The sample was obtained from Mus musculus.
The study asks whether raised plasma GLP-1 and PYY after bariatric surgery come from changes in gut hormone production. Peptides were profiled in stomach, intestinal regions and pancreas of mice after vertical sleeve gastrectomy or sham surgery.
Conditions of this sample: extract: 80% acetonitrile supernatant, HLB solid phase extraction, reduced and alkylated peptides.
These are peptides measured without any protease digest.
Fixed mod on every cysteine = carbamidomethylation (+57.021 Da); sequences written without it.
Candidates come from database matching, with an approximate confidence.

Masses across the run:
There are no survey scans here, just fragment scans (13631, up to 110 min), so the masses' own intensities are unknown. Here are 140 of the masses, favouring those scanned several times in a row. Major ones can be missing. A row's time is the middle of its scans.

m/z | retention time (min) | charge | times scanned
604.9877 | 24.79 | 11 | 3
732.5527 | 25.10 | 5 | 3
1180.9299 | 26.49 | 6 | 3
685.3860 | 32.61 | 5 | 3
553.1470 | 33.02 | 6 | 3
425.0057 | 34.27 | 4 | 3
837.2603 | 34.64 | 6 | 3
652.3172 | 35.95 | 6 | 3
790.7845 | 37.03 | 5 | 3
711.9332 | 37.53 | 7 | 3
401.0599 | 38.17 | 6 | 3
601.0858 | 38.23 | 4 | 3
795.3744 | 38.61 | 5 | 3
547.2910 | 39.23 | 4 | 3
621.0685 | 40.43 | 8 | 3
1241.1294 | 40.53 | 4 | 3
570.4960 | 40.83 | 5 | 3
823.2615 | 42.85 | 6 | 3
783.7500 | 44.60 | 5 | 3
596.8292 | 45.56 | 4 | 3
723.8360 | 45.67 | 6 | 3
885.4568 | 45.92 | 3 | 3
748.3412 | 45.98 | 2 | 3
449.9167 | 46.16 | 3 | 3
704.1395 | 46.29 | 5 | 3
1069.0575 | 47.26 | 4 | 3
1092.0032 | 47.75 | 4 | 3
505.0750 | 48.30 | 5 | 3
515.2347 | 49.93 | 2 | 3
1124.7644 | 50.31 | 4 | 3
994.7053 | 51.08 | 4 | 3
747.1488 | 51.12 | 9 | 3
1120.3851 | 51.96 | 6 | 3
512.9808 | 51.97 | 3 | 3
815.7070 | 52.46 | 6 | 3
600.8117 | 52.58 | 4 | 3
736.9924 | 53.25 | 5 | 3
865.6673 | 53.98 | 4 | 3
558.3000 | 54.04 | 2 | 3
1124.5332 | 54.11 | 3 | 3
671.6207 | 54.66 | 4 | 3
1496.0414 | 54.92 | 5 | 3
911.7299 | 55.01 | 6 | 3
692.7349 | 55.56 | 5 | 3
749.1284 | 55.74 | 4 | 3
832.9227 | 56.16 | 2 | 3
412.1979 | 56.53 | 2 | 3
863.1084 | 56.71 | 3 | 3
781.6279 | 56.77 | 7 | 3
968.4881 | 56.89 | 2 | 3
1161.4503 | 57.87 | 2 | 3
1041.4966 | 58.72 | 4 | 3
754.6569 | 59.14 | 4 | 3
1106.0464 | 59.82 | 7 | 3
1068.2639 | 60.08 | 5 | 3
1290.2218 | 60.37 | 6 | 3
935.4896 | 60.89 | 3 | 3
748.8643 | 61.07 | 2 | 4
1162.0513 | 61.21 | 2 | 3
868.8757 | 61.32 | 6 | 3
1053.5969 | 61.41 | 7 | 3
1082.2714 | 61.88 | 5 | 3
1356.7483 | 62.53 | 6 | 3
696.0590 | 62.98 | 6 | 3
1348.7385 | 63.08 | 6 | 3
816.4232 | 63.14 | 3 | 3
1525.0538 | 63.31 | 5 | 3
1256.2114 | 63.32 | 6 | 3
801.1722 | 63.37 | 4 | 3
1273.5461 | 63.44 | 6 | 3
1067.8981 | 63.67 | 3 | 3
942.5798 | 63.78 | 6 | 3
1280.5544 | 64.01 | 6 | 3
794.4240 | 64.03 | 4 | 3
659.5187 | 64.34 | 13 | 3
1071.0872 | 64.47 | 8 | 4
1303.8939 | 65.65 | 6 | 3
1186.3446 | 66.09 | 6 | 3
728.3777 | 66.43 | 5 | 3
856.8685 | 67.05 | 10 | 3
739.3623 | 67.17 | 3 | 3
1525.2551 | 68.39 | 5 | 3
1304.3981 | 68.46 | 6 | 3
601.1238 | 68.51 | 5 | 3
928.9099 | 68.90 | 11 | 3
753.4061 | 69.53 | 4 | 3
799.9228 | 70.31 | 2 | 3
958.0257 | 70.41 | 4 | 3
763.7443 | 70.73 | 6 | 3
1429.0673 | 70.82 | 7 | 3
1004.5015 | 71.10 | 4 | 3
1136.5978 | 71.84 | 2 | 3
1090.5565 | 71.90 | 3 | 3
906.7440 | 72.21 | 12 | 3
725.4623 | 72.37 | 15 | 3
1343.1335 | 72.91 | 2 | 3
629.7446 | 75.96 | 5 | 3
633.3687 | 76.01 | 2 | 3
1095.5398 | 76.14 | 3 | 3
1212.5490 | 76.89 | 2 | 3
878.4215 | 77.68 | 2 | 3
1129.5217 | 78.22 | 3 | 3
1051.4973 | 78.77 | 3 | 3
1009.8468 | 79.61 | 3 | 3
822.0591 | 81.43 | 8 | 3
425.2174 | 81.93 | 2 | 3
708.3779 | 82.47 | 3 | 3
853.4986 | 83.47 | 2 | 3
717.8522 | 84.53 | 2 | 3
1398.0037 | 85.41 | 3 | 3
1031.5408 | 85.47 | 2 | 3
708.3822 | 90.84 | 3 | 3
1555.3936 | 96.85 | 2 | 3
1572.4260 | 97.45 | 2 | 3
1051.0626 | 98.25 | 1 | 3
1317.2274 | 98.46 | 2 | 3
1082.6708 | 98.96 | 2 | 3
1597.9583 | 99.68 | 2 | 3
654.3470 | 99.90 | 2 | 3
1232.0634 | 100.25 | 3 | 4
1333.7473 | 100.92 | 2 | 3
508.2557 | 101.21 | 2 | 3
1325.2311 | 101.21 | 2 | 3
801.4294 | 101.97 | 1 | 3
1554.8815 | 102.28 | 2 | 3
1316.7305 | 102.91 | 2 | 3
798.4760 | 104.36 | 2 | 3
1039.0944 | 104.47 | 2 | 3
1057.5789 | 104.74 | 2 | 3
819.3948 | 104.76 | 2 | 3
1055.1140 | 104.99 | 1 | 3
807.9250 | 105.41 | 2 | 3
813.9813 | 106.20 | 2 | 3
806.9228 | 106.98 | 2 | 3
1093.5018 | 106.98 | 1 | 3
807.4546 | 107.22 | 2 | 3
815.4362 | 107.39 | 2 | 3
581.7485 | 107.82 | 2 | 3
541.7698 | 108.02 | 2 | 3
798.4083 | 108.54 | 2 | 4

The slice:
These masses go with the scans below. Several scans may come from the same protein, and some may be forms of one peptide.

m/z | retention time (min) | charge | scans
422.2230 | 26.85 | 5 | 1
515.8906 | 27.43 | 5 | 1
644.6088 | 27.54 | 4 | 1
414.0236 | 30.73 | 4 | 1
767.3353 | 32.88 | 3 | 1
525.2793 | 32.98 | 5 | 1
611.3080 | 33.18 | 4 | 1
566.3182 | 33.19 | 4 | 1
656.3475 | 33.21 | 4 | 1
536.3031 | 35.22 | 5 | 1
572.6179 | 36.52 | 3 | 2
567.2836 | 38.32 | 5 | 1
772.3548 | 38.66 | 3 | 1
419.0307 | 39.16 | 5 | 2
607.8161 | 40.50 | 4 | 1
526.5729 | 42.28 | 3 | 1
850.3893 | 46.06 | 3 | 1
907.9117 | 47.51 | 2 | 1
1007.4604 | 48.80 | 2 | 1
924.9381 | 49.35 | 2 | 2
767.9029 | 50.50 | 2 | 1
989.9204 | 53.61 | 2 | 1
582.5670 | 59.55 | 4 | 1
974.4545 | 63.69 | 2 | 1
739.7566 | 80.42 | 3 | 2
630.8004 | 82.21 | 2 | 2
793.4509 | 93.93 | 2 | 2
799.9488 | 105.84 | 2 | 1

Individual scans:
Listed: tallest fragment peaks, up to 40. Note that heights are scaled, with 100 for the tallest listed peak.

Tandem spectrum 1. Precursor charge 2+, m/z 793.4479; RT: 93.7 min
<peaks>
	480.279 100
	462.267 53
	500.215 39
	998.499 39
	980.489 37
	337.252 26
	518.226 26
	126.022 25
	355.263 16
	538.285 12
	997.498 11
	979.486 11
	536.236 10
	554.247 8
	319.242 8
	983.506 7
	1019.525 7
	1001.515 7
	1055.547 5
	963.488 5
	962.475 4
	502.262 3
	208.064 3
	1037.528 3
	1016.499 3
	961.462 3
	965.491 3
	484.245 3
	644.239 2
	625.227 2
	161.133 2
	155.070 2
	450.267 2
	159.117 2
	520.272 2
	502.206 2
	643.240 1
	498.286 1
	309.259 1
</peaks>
Match: no peptide assigned

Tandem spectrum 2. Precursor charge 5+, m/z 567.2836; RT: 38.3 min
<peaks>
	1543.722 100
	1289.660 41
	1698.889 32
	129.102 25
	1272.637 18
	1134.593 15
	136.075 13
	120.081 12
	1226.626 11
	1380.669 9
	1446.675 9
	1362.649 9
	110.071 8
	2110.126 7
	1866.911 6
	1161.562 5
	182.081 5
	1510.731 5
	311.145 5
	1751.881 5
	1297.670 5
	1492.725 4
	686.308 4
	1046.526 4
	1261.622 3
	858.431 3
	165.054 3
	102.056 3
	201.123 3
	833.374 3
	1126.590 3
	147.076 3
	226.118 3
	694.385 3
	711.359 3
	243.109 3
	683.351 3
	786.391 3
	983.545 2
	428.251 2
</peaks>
Match: KDFLKNHKYDPGQKYHFGKFGDY
Assignment confidence: 0.90
Runners-up: none close
Ions assigned: 182.081 -> y1, 686.308 -> y6, 833.374 -> y7, 1446.675 -> y12, 1543.722 -> y13, 1289.660 -> b10, 786.391 -> b13++, 226.118 -> b2-H2O, 1272.637 -> b10-NH3, 711.359 -> int PGQKYH, 110.071 -> imm. H, 120.081 -> imm. F, 136.075 -> imm. Y

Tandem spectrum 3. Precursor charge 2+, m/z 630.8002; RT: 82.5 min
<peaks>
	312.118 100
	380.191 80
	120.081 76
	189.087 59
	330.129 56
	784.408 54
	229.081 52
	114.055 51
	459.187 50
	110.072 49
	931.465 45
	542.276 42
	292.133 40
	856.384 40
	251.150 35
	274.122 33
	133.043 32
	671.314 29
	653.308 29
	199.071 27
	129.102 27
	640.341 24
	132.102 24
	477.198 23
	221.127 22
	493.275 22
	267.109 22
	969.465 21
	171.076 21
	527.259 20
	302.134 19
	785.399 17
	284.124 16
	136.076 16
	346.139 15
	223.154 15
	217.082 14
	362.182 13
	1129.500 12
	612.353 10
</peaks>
Match: YQLPCGHLLC
Assignment confidence: 0.55
Runners-up: EEAFLSELEPP (prob. 0.05)
Ions assigned for the leading candidate: 542.276 -> y4, 292.133 -> b2, 856.384 -> b7, 969.465 -> b8, 274.122 -> b2-H2O, 110.072 -> imm. H, 133.043 -> imm. C(cam), 136.076 -> imm. Y

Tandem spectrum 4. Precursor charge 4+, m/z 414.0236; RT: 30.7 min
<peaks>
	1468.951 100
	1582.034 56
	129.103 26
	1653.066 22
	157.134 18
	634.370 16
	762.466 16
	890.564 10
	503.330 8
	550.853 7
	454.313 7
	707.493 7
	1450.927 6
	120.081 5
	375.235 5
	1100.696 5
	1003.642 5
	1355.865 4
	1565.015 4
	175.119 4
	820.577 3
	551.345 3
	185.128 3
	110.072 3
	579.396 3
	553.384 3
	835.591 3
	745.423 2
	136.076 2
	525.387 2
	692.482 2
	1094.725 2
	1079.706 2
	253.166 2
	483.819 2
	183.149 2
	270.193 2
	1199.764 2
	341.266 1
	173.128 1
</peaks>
Match: ALIRVPLKKMKSIR
Assignment confidence: 0.99
Runners-up: none close
Ions assigned: 175.119 -> y1, 375.235 -> y3, 503.330 -> y4, 634.370 -> y5, 762.466 -> y6, 890.564 -> y7, 1003.642 -> y8, 1100.696 -> y9, 550.853 -> y9++, 1199.764 -> y10, 1355.865 -> y11, 1468.951 -> y12, 1582.034 -> y13, 185.128 -> b2, 454.313 -> b4, 553.384 -> b5, 270.193 -> y2-H2O, 1450.927 -> y12-H2O, 1565.015 -> y13-NH3, 157.134 -> a2, 525.387 -> a5, 1653.066 -> precursor

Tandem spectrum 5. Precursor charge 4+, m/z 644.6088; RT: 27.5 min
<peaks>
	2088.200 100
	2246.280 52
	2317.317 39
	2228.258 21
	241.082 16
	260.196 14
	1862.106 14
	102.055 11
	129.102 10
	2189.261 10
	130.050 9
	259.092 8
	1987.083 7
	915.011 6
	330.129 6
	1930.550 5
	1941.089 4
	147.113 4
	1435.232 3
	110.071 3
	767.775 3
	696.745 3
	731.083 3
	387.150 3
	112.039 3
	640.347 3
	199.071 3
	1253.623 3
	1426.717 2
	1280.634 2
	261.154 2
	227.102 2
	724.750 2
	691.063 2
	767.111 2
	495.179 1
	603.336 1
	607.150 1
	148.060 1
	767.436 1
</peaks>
Match: [+42.0106]-SEAGTPEGPIKKKRPPVKEEDLK
Assignment confidence: 0.90
Runners-up: none close
Ions assigned: 147.113 -> y1, 260.196 -> y2, 1862.106 -> y16, 2088.200 -> y18, 696.745 -> y18+++, 2189.261 -> y19, 2246.280 -> y20, 2317.317 -> y21, 130.050 -> b1, 259.092 -> b2, 330.129 -> b3, 387.150 -> b4, 129.102 -> y1-H2O, 2228.258 -> y20-H2O, 241.082 -> b2-H2O, 102.055 -> a1, 640.347 -> precursor-NH3++++, 227.102 -> int PE

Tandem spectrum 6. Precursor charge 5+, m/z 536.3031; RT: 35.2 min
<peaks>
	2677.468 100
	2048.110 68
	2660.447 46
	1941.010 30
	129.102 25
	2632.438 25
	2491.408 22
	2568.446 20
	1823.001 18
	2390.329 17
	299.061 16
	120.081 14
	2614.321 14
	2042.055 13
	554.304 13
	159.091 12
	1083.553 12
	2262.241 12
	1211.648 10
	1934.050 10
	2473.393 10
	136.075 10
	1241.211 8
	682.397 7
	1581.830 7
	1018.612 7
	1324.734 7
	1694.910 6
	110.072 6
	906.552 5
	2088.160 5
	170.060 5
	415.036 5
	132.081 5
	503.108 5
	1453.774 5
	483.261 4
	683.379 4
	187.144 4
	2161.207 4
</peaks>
Match: WTKTLPQKIQELKASQDKHREL
Assignment confidence: 0.98
Runners-up: none close
Ions assigned: 554.304 -> y4, 682.397 -> y5, 1083.553 -> y9, 1211.648 -> y10, 1324.734 -> y11, 1453.774 -> y12, 1581.830 -> y13, 1694.910 -> y14, 1823.001 -> y15, 2048.110 -> y17, 683.379 -> y17+++, 2161.207 -> y18, 2262.241 -> y19, 2390.329 -> y20, 2491.408 -> y21, 1934.050 -> y16-NH3, 2473.393 -> y21-H2O, 2677.468 -> precursor, 110.072 -> imm. H, 159.091 -> imm. W

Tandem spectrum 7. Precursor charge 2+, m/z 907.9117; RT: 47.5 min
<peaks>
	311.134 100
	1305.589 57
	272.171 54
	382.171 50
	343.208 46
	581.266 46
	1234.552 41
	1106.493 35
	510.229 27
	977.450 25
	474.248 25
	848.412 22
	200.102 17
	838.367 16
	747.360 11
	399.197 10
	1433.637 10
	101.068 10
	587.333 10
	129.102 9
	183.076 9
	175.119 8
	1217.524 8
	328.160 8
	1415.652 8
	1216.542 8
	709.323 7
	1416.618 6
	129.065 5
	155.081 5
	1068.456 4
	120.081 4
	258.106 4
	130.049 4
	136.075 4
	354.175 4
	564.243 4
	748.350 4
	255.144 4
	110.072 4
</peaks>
Match: [-17.0265]-QAQAQAQEETCIMAPR
Assignment confidence: 0.99
Runners-up: none close
Ions assigned: 175.119 -> y1, 272.171 -> y2, 343.208 -> y3, 474.248 -> y4, 587.333 -> y5, 747.360 -> y6, 848.412 -> y7, 977.450 -> y8, 1106.493 -> y9, 1234.552 -> y10, 1305.589 -> y11, 1433.637 -> y12, 183.076 -> b2, 311.134 -> b3, 382.171 -> b4, 510.229 -> b5, 581.266 -> b6, 709.323 -> b7, 838.367 -> b8, 1068.456 -> b10, 255.144 -> y2-NH3, 1216.542 -> y10-H2O, 1217.524 -> y10-NH3, 1416.618 -> y12-NH3, 564.243 -> b6-NH3, 155.081 -> a2, 354.175 -> a4, 200.102 -> int AQ, 258.106 -> int QE, 328.160 -> int QAQ, 399.197 -> int AQAQ

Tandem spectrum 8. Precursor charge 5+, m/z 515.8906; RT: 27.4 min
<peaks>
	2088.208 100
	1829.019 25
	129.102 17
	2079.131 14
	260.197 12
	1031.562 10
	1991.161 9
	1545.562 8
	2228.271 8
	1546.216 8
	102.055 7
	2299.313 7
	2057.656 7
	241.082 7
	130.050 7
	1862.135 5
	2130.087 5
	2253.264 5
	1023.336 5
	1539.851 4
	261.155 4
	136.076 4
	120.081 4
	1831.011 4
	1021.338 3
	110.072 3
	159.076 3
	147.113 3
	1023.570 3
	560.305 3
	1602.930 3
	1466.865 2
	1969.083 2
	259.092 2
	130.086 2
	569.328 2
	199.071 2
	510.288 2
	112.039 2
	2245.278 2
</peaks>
Same neutral mass as scan 5, in a different charge state and at about the same time. Shared peaks include that scan's b1, b2, y1, y2, y16 and y18.
Match: [+42.0106]-SEAGTPEGPIKKKRPPVKEEDLK
Assignment confidence: 0.90
Runners-up: none close
Ions assigned: 147.113 -> y1, 260.197 -> y2, 1466.865 -> y12, 1862.135 -> y16, 1991.161 -> y17, 2088.208 -> y18, 130.050 -> b1, 259.092 -> b2, 129.102 -> y1-H2O, 130.086 -> y1-NH3, 2228.271 -> y20-H2O, 2299.313 -> y21-H2O, 241.082 -> b2-H2O, 102.055 -> a1, 159.076 -> int GT

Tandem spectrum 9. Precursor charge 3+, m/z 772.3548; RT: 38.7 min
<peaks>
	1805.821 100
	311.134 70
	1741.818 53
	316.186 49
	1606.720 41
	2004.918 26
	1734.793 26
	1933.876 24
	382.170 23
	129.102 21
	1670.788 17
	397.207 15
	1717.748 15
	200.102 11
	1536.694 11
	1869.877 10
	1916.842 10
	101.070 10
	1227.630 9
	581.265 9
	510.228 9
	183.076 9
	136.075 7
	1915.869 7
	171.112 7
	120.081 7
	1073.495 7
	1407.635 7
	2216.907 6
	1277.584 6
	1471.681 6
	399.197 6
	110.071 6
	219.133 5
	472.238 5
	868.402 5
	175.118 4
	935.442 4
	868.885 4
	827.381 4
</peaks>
Compared with scan 7, this peptide measures about 500.23 Da heavier. Shared peaks include that scan's b2, b3, b4, b5, b6 and y1. Shifted by that mass: that scan's y9 to 1606.720 (y13 here), y10 to 1734.793 (y14 here), y11 to 1805.821 (y15 here), y12 to 1933.876 (y16 here).
Match: [-17.0265]-QAQAQAQAQEETCIM[+15.9949]APRER
Assignment confidence: 0.90
Runners-up: none close
Ions assigned: 175.118 -> y1, 1407.635 -> y11, 1606.720 -> y13, 1734.793 -> y14, 1805.821 -> y15, 1933.876 -> y16, 2004.918 -> y17, 183.076 -> b2, 311.134 -> b3, 382.170 -> b4, 510.228 -> b5, 581.265 -> b6, 1471.681 -> y12-CH4SO, 1670.788 -> y14-CH4SO, 1717.748 -> y14-NH3, 1741.818 -> y15-CH4SO, 1869.877 -> y16-CH4SO, 1915.869 -> y16-H2O, 1916.842 -> y16-NH3, 200.102 -> int AQ, 399.197 -> int AQAQ, 101.070 -> imm. Q

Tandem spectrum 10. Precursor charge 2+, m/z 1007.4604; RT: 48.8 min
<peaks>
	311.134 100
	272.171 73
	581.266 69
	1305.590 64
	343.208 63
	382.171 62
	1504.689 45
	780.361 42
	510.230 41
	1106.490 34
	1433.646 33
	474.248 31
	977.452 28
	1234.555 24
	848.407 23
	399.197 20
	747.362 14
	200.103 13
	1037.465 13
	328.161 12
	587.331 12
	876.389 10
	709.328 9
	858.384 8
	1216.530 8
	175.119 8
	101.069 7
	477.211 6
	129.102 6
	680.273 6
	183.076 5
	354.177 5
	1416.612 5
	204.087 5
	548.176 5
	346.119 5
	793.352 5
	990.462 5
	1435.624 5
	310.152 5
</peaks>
Relative to scan 7, this peptide measures about 199.10 Da heavier. The peaks in common include scan 7's y5, y6, y7, y8, y9, y10, y11 and y12. Shifted by that mass: scan 7's b8 to 1037.465 (b10 here).
Match: [-17.0265]-QAQAQAQAQEETCIMAPR
Assignment confidence: 0.99
Runners-up: none close
Ions assigned: 175.119 -> y1, 272.171 -> y2, 343.208 -> y3, 474.248 -> y4, 587.331 -> y5, 747.362 -> y6, 848.407 -> y7, 977.452 -> y8, 1106.490 -> y9, 1234.555 -> y10, 1305.590 -> y11, 1433.646 -> y12, 1504.689 -> y13, 183.076 -> b2, 311.134 -> b3, 382.171 -> b4, 510.230 -> b5, 581.266 -> b6, 709.328 -> b7, 780.361 -> b8, 1037.465 -> b10, 1416.612 -> y12-NH3, 354.177 -> a4, 200.103 -> int AQ, 328.161 -> int QAQ, 399.197 -> int AQAQ, 101.069 -> imm. Q

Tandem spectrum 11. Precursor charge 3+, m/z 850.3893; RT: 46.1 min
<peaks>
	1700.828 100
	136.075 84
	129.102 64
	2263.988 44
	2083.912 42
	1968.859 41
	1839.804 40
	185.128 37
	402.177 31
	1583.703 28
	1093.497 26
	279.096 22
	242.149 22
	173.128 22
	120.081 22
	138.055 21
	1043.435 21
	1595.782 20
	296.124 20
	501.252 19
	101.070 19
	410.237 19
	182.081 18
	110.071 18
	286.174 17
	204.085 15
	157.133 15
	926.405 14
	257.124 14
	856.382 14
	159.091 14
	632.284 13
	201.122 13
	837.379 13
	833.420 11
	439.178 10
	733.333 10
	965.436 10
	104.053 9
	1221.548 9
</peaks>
Match: IATPPEDSDMASLQQQRQEQNY
Assignment confidence: 0.90
Runners-up: none close
Ions assigned: 182.081 -> y1, 296.124 -> y2, 837.379 -> y6, 965.436 -> y7, 1093.497 -> y8, 1221.548 -> y9, 2263.988 -> y19, 185.128 -> b2, 286.174 -> b3, 926.405 -> b9, 279.096 -> y2-NH3, 157.133 -> a2, 439.178 -> int PPED, 101.070 -> imm. Q, 104.053 -> imm. M, 136.075 -> imm. Y

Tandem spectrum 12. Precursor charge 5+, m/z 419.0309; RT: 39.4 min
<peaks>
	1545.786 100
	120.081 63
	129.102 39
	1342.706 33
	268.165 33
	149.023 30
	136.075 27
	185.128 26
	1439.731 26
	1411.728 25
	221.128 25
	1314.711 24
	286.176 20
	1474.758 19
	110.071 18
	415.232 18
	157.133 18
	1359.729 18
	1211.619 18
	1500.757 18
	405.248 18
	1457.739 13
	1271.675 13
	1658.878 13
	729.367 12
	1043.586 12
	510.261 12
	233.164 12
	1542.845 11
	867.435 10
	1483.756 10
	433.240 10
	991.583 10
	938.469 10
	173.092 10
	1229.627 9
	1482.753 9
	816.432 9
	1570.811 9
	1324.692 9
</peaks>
Match: IATFIADHIRHHAKYLNA
Assignment confidence: 0.90
Runners-up: none close
Ions assigned: 816.432 -> y7, 1359.729 -> y11, 1474.758 -> y12, 1545.786 -> y13, 1658.878 -> y14, 185.128 -> b2, 286.176 -> b3, 433.240 -> b4, 1342.706 -> y11-NH3, 1457.739 -> y12-NH3, 729.367 -> y12-NH3++, 268.165 -> b3-H2O, 415.232 -> b4-H2O, 157.133 -> a2, 405.248 -> a4, 173.092 -> int AT, 110.071 -> imm. H, 120.081 -> imm. F, 136.075 -> imm. Y

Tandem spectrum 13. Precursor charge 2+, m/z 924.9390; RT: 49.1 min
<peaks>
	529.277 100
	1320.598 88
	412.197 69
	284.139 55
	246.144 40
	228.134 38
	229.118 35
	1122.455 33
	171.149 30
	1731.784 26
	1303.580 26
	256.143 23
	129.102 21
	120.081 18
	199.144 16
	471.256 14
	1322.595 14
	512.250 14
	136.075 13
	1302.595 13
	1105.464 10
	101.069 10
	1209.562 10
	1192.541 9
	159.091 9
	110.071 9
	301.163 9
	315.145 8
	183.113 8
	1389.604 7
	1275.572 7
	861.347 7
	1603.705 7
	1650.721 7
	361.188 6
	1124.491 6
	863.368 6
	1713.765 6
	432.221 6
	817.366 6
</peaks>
Match: VVGGFNCEKNSQPWQV
Assignment confidence: 0.99
Runners-up: none close
Ions assigned: 246.144 -> y2, 432.221 -> y3, 529.277 -> y4, 1275.572 -> y10, 1389.604 -> y11, 1650.721 -> y14, 199.144 -> b2, 863.368 -> b8, 1192.541 -> b11, 1320.598 -> b12, 1603.705 -> b14, 1731.784 -> b15, 228.134 -> y2-H2O, 229.118 -> y2-NH3, 512.250 -> y4-NH3, 817.366 -> y14-NH3++, 1302.595 -> b12-H2O, 1303.580 -> b12-NH3, 1713.765 -> b15-H2O, 171.149 -> a2, 256.143 -> int PW-CO, 284.139 -> int PW, 315.145 -> int WQ, 361.188 -> int VGGF, 412.197 -> int QPW, 101.069 -> imm. Q, 120.081 -> imm. F, 159.091 -> imm. W

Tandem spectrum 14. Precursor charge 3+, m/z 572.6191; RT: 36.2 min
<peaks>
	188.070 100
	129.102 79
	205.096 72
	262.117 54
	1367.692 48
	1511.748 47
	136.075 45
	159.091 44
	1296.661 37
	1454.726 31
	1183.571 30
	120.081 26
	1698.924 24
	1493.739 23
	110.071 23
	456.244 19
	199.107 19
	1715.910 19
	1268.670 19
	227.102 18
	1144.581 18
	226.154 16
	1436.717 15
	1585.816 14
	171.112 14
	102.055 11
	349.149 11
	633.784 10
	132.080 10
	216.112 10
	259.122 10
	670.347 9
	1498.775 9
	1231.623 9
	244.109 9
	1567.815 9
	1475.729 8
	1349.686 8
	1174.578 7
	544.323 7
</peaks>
Match: PTKEPKPGSTCLASGW
Assignment confidence: 0.85
Runners-up: none close
Ions assigned: 205.096 -> y1, 262.117 -> y2, 349.149 -> y3, 199.107 -> b2, 456.244 -> b4, 1183.571 -> b11, 1296.661 -> b12, 1367.692 -> b13, 1454.726 -> b14, 1511.748 -> b15, 244.109 -> y2-H2O, 1349.686 -> b13-H2O, 1436.717 -> b14-H2O, 1493.739 -> b15-H2O, 171.112 -> a2, 1268.670 -> a12, 226.154 -> int PK, 227.102 -> int EP, 102.055 -> imm. E, 159.091 -> imm. W

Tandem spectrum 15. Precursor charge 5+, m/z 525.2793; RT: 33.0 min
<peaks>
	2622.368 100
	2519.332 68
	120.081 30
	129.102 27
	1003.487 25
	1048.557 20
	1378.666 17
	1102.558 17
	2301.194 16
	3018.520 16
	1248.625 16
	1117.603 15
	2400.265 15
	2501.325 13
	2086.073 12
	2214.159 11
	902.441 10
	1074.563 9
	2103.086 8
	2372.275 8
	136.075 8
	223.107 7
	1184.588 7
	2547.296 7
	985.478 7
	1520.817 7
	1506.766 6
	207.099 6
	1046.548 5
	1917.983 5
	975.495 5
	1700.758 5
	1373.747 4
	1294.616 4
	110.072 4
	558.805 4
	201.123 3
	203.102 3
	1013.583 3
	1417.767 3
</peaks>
Match: SRNRTGTETVFEKPKEGPAKSVFG
Assignment confidence: 0.99
Runners-up: none close
Ions assigned: 223.107 -> y2, 558.805 -> y11++, 1373.747 -> y13, 1520.817 -> y14, 902.441 -> b8, 1003.487 -> b9, 1102.558 -> b10, 1378.666 -> b12, 1506.766 -> b13, 1917.983 -> b17, 2086.073 -> b19, 2214.159 -> b20, 2301.194 -> b21, 2400.265 -> b22, 985.478 -> b9-H2O, 975.495 -> a9, 1074.563 -> a10, 2372.275 -> a22, 2622.368 -> precursor, 120.081 -> imm. F

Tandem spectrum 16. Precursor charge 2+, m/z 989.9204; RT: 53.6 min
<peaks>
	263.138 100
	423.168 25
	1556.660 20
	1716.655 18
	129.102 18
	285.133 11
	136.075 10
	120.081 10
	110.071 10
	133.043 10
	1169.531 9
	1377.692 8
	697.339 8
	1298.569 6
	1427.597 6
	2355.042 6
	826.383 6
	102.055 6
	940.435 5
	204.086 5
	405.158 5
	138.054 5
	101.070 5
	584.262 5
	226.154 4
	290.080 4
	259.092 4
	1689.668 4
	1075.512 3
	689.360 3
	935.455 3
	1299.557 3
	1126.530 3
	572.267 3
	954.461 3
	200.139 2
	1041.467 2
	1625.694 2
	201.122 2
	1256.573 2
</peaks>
Match: FHPMAIENTQEEECPF
Assignment confidence: 0.99
Runners-up: none close
Ions assigned: 263.138 -> y2, 423.168 -> y3, 285.133 -> b2, 584.262 -> b5, 697.339 -> b6, 826.383 -> b7, 940.435 -> b8, 1041.467 -> b9, 1169.531 -> b10, 1298.569 -> b11, 1427.597 -> b12, 1556.660 -> b13, 405.158 -> y3-H2O, 259.092 -> int EE, 290.080 -> int EC, 101.070 -> imm. Q, 102.055 -> imm. E, 110.071 -> imm. H, 120.081 -> imm. F, 133.043 -> imm. C(cam)

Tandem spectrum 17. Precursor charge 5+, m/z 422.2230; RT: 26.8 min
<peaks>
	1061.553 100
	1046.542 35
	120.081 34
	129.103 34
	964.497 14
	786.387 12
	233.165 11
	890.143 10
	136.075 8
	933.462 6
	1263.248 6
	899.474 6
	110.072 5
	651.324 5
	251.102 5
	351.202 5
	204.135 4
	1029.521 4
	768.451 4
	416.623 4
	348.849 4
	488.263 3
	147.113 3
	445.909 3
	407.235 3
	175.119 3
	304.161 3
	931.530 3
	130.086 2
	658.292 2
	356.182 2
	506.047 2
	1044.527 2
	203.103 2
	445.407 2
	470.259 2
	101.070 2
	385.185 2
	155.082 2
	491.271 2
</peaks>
Match: FLKNHKYDPGQKYHFGK
Assignment confidence: 0.99
Runners-up: none close
Ions assigned: 147.113 -> y1, 204.135 -> y2, 351.202 -> y3, 488.263 -> y4, 651.324 -> y5, 964.497 -> y8, 1061.553 -> y9, 768.451 -> b6, 1046.542 -> b8, 129.103 -> y1-H2O, 130.086 -> y1-NH3, 1044.527 -> y9-NH3, 1029.521 -> b8-NH3, 233.165 -> a2, 155.082 -> int PG, 101.070 -> imm. Q, 110.072 -> imm. H, 120.081 -> imm. F, 136.075 -> imm. Y

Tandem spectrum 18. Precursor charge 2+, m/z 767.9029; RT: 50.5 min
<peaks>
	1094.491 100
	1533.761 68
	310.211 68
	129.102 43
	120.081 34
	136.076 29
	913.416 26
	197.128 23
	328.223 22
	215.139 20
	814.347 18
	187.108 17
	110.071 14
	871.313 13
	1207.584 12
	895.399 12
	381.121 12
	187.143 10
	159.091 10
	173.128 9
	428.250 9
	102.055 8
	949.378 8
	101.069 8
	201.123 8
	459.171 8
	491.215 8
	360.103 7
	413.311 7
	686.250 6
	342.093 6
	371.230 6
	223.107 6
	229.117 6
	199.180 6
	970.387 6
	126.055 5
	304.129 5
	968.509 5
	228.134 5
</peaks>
Match: ITLLPNENCAKVY
Assignment confidence: 0.90
Runners-up: none close
Ions assigned: 1094.491 -> y9, 1207.584 -> y10, 215.139 -> b2, 328.223 -> b3, 197.128 -> b2-H2O, 310.211 -> b3-H2O, 187.143 -> a2, 102.055 -> imm. E, 136.076 -> imm. Y

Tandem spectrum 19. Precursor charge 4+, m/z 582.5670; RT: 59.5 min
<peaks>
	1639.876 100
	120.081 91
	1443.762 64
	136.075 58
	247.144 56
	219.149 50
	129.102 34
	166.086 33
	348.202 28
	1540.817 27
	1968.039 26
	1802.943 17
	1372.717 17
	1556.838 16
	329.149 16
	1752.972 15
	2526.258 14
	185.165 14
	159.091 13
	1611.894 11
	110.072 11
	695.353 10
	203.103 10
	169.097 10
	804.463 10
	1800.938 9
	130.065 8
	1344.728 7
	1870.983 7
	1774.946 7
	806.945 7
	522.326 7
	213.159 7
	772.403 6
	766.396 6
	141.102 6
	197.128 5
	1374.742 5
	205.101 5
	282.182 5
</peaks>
Match: FVIPALQVAHFQRSHAPVYF
Assignment confidence: 0.90
Runners-up: none close
Ions assigned: 166.086 -> y1, 329.149 -> y2, 1870.983 -> y16, 1968.039 -> y17, 247.144 -> b2, 219.149 -> a2, 141.102 -> int PA-CO, 169.097 -> int PA, 185.165 -> int VI-CO, 197.128 -> int PV, 213.159 -> int VI, 282.182 -> int IPA, 110.072 -> imm. H, 120.081 -> imm. F, 136.075 -> imm. Y

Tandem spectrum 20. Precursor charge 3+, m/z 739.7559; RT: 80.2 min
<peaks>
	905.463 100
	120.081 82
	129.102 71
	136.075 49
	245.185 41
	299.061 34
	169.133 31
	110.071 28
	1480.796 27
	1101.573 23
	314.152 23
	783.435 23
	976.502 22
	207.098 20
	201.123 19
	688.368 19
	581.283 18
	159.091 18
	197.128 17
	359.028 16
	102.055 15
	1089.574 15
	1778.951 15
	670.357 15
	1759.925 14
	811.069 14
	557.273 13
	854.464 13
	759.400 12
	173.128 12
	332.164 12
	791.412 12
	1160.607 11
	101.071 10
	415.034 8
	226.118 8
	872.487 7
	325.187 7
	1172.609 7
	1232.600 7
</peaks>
Match: LSMLTAALAPGAAHFPINPVIL
Assignment confidence: 0.60
Runners-up: none close
Ions assigned: 245.185 -> y2, 201.123 -> b2, 332.164 -> b3, 688.368 -> b7, 872.487 -> b9, 314.152 -> b3-H2O, 670.357 -> b7-H2O, 783.435 -> b8-H2O, 1759.925 -> b18-NH3, 173.128 -> a2, 226.118 -> int APG, 325.187 -> int PIN, 581.283 -> int PGAAHF, 110.071 -> imm. H, 120.081 -> imm. F

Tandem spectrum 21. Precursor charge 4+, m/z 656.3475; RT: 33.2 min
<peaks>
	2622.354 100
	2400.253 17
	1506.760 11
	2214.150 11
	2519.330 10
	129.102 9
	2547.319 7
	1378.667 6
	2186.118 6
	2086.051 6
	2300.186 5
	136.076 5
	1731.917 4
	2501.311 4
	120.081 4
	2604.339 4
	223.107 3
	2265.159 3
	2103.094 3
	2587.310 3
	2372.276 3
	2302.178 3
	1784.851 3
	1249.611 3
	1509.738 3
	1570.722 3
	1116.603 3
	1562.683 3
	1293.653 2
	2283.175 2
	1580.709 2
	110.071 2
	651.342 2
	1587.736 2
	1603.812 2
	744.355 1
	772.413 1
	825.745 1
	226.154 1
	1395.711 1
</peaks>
The same neutral mass as scan 15, at another charge and at about the same time. Recurring here: scan 15's b12, b13, b19, b20, b22 and y2.
Match: SRNRTGTETVFEKPKEGPAKSVFG
Assignment confidence: 0.90
Runners-up: none close
Ions assigned: 223.107 -> y2, 1116.603 -> y11, 2265.159 -> y21, 1249.611 -> b11, 1378.667 -> b12, 1506.760 -> b13, 1603.812 -> b14, 1731.917 -> b15, 2086.051 -> b19, 2214.150 -> b20, 2400.253 -> b22, 2547.319 -> b23, 2283.175 -> b21-H2O, 2519.330 -> a23, 2622.354 -> precursor, 120.081 -> imm. F

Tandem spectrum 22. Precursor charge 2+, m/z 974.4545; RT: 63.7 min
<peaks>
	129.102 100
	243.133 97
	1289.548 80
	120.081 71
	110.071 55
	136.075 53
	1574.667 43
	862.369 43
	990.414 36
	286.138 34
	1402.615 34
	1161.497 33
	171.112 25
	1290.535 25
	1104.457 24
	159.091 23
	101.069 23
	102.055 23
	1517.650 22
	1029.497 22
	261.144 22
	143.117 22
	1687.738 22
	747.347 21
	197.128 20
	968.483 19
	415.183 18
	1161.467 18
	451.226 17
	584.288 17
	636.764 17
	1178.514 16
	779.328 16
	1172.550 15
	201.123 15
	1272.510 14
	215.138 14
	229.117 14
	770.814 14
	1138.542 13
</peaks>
Match: FALHDYDQNGQLDGLEL
Assignment confidence: 0.99
Runners-up: none close
Ions assigned: 261.144 -> y2, 584.288 -> b5, 747.347 -> b6, 862.369 -> b7, 990.414 -> b8, 1104.457 -> b9, 1161.497 -> b10, 1289.548 -> b11, 1402.615 -> b12, 1517.650 -> b13, 1574.667 -> b14, 1687.738 -> b15, 243.133 -> y2-H2O, 1272.510 -> b11-NH3, 636.764 -> b11-NH3++, 779.328 -> b14-NH3++, 143.117 -> int GL-CO, 171.112 -> int GL, 201.123 -> int LD-CO, 229.117 -> int LD, 286.138 -> int LDG, 415.183 -> int DGLE, 101.069 -> imm. Q, 102.055 -> imm. E, 110.071 -> imm. H, 120.081 -> imm. F, 136.075 -> imm. Y

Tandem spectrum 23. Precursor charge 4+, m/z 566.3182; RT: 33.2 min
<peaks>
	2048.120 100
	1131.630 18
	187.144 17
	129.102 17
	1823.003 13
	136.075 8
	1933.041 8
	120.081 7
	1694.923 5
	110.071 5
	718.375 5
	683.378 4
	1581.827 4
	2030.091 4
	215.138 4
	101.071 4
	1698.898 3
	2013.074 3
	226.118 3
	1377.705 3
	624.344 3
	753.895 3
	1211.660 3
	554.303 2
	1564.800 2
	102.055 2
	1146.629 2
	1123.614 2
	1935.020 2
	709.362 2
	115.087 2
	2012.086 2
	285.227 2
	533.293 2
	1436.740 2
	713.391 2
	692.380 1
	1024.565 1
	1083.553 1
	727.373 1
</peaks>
Compared with scan 6, the neutral mass is about 415.24 Da lighter. The peaks in common include scan 6's y4, y9, y13, y14, y15, y17 and y17+++.
Match: TLPQKIQELKASQDKHREL
Assignment confidence: 0.85
Runners-up: none close
Ions assigned: 554.303 -> y4, 1083.553 -> y9, 1581.827 -> y13, 1694.923 -> y14, 1823.003 -> y15, 2048.120 -> y17, 1024.565 -> y17++, 683.378 -> y17+++, 215.138 -> b2, 1436.740 -> y12-NH3, 1564.800 -> y13-NH3, 1933.041 -> y16-H2O, 187.144 -> a2, 1131.630 -> precursor++, 226.118 -> int PQ, 101.071 -> imm. Q, 102.055 -> imm. E, 110.071 -> imm. H

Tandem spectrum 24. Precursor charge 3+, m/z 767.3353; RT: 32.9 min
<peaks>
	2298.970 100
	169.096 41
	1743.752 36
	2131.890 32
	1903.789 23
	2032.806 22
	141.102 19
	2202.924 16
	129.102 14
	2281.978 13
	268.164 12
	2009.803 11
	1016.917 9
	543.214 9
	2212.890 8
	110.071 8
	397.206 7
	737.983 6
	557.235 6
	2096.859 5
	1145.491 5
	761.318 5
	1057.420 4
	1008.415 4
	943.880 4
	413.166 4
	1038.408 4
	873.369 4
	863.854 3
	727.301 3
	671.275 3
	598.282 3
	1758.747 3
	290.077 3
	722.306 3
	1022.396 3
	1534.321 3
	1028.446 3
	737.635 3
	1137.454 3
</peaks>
Match: PAVECPEGESVKCSVQHDSNA
Assignment confidence: 0.90
Runners-up: none close
Ions assigned: 543.214 -> y5, 671.275 -> y6, 1145.491 -> y10, 1743.752 -> y16, 1903.789 -> y17, 2032.806 -> y18, 1016.917 -> y18++, 2131.890 -> y19, 2202.924 -> y20, 169.096 -> b2, 268.164 -> b3, 397.206 -> b4, 557.235 -> b5, 722.306 -> b13++, 943.880 -> y17-NH3++, 1038.408 -> b10-H2O, 141.102 -> a2, 290.077 -> int EC, 413.166 -> int PEGE, 110.071 -> imm. H

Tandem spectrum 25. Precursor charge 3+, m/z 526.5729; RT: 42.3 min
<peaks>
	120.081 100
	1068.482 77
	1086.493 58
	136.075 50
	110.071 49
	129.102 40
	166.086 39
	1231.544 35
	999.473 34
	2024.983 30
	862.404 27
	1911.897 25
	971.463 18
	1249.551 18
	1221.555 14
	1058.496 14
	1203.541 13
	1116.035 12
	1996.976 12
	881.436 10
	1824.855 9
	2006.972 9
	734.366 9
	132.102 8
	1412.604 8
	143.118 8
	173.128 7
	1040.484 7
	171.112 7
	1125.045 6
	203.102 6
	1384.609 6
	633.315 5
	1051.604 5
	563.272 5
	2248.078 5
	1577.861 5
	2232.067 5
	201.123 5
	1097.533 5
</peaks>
Match: RLQEGYDHSYYF
Assignment confidence: 0.90
Runners-up: none close
Ions assigned: 166.086 -> y1, 862.404 -> b7, 999.473 -> b8, 1086.493 -> b9, 1249.551 -> b10, 1412.604 -> b11, 1068.482 -> b9-H2O, 1231.544 -> b10-H2O, 971.463 -> a8, 1058.496 -> a9, 1221.555 -> a10, 110.071 -> imm. H, 120.081 -> imm. F, 136.075 -> imm. Y

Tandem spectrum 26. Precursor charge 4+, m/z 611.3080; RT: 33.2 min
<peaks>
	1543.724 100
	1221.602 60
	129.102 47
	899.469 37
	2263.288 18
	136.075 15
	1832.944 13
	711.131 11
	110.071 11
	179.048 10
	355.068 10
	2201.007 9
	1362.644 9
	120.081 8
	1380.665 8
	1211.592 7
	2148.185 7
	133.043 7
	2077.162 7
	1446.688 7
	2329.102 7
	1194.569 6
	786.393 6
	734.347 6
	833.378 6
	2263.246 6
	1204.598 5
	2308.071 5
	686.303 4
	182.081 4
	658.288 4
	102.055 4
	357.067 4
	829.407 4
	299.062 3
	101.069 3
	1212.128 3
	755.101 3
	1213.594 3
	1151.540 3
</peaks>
Compared with scan 2, this peptide measures about 390.18 Da lighter. Recurring here: scan 2's y1, y7 and y13. Shifted by that mass: scan 2's b10 to 899.469 (b7 here).
Match: LKNHKYDPGQKYHFGKFGDY
Assignment confidence: 0.90
Runners-up: none close
Ions assigned: 182.081 -> y1, 833.378 -> y7, 1543.724 -> y13, 2201.007 -> y18, 734.347 -> y18+++, 2329.102 -> y19, 899.469 -> b7, 1221.602 -> precursor++, 101.069 -> imm. Q, 110.071 -> imm. H, 120.081 -> imm. F, 136.075 -> imm. Y

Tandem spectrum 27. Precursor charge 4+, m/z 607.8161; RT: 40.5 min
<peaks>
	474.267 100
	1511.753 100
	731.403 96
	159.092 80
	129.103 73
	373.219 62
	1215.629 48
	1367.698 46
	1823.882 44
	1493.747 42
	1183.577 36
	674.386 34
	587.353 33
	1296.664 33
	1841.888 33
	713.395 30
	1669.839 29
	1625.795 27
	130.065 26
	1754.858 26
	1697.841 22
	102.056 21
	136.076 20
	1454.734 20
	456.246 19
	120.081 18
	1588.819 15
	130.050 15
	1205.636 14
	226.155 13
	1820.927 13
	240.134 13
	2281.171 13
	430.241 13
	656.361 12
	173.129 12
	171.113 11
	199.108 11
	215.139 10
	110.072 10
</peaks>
Compared with scan 14, this peptide measures about 712.40 Da heavier. Recurring here: that scan's b2, b4, b11, b12, b13, b14 and b15.
Match: PTKEPKPGSTCLASGWGSITPTR
Assignment confidence: 0.90
Runners-up: none close
Ions assigned: 373.219 -> y3, 474.267 -> y4, 587.353 -> y5, 674.386 -> y6, 731.403 -> y7, 199.108 -> b2, 456.246 -> b4, 1183.577 -> b11, 1296.664 -> b12, 1367.698 -> b13, 1454.734 -> b14, 1511.753 -> b15, 1697.841 -> b16, 1754.858 -> b17, 1841.888 -> b18, 713.395 -> y7-H2O, 1493.747 -> b15-H2O, 1823.882 -> b18-H2O, 171.113 -> a2, 1669.839 -> a16, 215.139 -> int IT, 226.155 -> int PK, 102.056 -> imm. E, 159.092 -> imm. W

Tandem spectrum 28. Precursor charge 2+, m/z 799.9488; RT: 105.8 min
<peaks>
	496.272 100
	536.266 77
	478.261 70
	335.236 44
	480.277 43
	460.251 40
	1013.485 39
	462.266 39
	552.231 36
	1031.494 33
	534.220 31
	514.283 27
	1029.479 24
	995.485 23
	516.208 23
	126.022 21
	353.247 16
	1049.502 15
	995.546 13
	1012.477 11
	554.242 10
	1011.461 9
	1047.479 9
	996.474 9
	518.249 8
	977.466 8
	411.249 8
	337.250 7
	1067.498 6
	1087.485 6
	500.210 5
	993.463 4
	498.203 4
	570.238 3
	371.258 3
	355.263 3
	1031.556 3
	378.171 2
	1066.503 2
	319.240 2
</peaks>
Match: unassigned

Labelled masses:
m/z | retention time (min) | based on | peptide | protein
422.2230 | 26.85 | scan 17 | FLKNHKYDPGQKYHFGK | Pgc
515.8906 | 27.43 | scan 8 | [+42.0106]-SEAGTPEGPIKKKRPPVKEEDLK | Mustn1
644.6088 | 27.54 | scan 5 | [+42.0106]-SEAGTPEGPIKKKRPPVKEEDLK | Mustn1
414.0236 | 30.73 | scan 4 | ALIRVPLKKMKSIR | Pgc
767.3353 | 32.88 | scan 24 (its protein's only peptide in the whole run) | PAVECPEGESVKCSVQHDSNA | Ig-like domain-containing protein (Q9DCD9) (rests on one peptide)
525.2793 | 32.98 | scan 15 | SRNRTGTETVFEKPKEGPAKSVFG | Mustn1
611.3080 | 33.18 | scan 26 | LKNHKYDPGQKYHFGKFGDY | Pgc
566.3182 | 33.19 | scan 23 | TLPQKIQELKASQDKHREL | Ces2c
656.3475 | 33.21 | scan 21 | SRNRTGTETVFEKPKEGPAKSVFG | Mustn1
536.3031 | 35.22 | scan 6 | WTKTLPQKIQELKASQDKHREL | Ces2c
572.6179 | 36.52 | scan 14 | PTKEPKPGSTCLASGW | Klk1b26
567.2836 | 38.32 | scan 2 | KDFLKNHKYDPGQKYHFGKFGDY | Pgc
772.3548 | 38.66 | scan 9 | [-17.0265]-QAQAQAQAQEETCIM[+15.9949]APRER | Tff1
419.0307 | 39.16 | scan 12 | IATFIADHIRHHAKYLNA | Esd
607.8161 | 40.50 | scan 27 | PTKEPKPGSTCLASGWGSITPTR | Klk1b26
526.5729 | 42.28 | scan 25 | RLQEGYDHSYYF | Esd
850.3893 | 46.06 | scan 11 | IATPPEDSDMASLQQQRQEQNY | Plin3
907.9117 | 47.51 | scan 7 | [-17.0265]-QAQAQAQEETCIMAPR | Tff1
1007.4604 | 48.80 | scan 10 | [-17.0265]-QAQAQAQAQEETCIMAPR | Tff1
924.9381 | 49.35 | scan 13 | VVGGFNCEKNSQPWQV | Klk1b26 (or a close relative)
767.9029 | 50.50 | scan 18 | ITLLPNENCAKVY | Klk1b26 (or a close relative)
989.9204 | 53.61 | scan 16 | FHPMAIENTQEEECPF | Tff1
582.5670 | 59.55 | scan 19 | FVIPALQVAHFQRSHAPVYF | Ces2c (or a close relative)
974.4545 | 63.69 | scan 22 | FALHDYDQNGQLDGLEL | Cgref1
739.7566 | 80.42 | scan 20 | LSMLTAALAPGAAHFPINPVIL (uncertain) | Cgref1, if the peptide is right
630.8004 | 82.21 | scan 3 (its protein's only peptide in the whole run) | YQLPCGHLLC (uncertain) | Ubox5, if the peptide is right (rests on one peptide)
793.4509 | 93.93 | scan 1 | unknown | -
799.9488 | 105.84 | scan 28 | unknown | -

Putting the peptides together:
- Scans 2, 4, 17 and 26: 4 peptides of Gastricsin (Pgc, Q9D7R7). These scans cover residues 17-30 and 40-62 of its 392 residues.
- Scans 5, 8, 15 and 21: 2 peptides of Musculoskeletal embryonic nuclear protein 1 (Mustn1, Q99JI1). These scans cover residues 2-24 and 59-82 of its 82 residues.
- Scans 6, 19 and 23: 3 peptides of Acylcarnitine hydrolase (Ces2c, Q91WG0). These scans cover residues 418-437 and 540-561 of its 561 residues. 1 of the peptides could also come from a close relative.
- Scans 7, 9, 10 and 16: 4 peptides of Trefoil factor 1 (Tff1, Q08423). These scans cover residues 22-41 and 72-87 of its 87 residues.
- Scans 12 and 25: 2 peptides of S-formylglutathione hydrolase (Esd, Q9R0P3). These scans cover residues 253-282 of its 282 residues.
- Scans 13, 14, 18 and 27: 4 peptides of Kallikrein 1-related peptidase b26 (Klk1b26, P36369). These scans cover residues 25-40, 142-164 and 176-188 of its 261 residues. 2 of the peptides could also come from a close relative.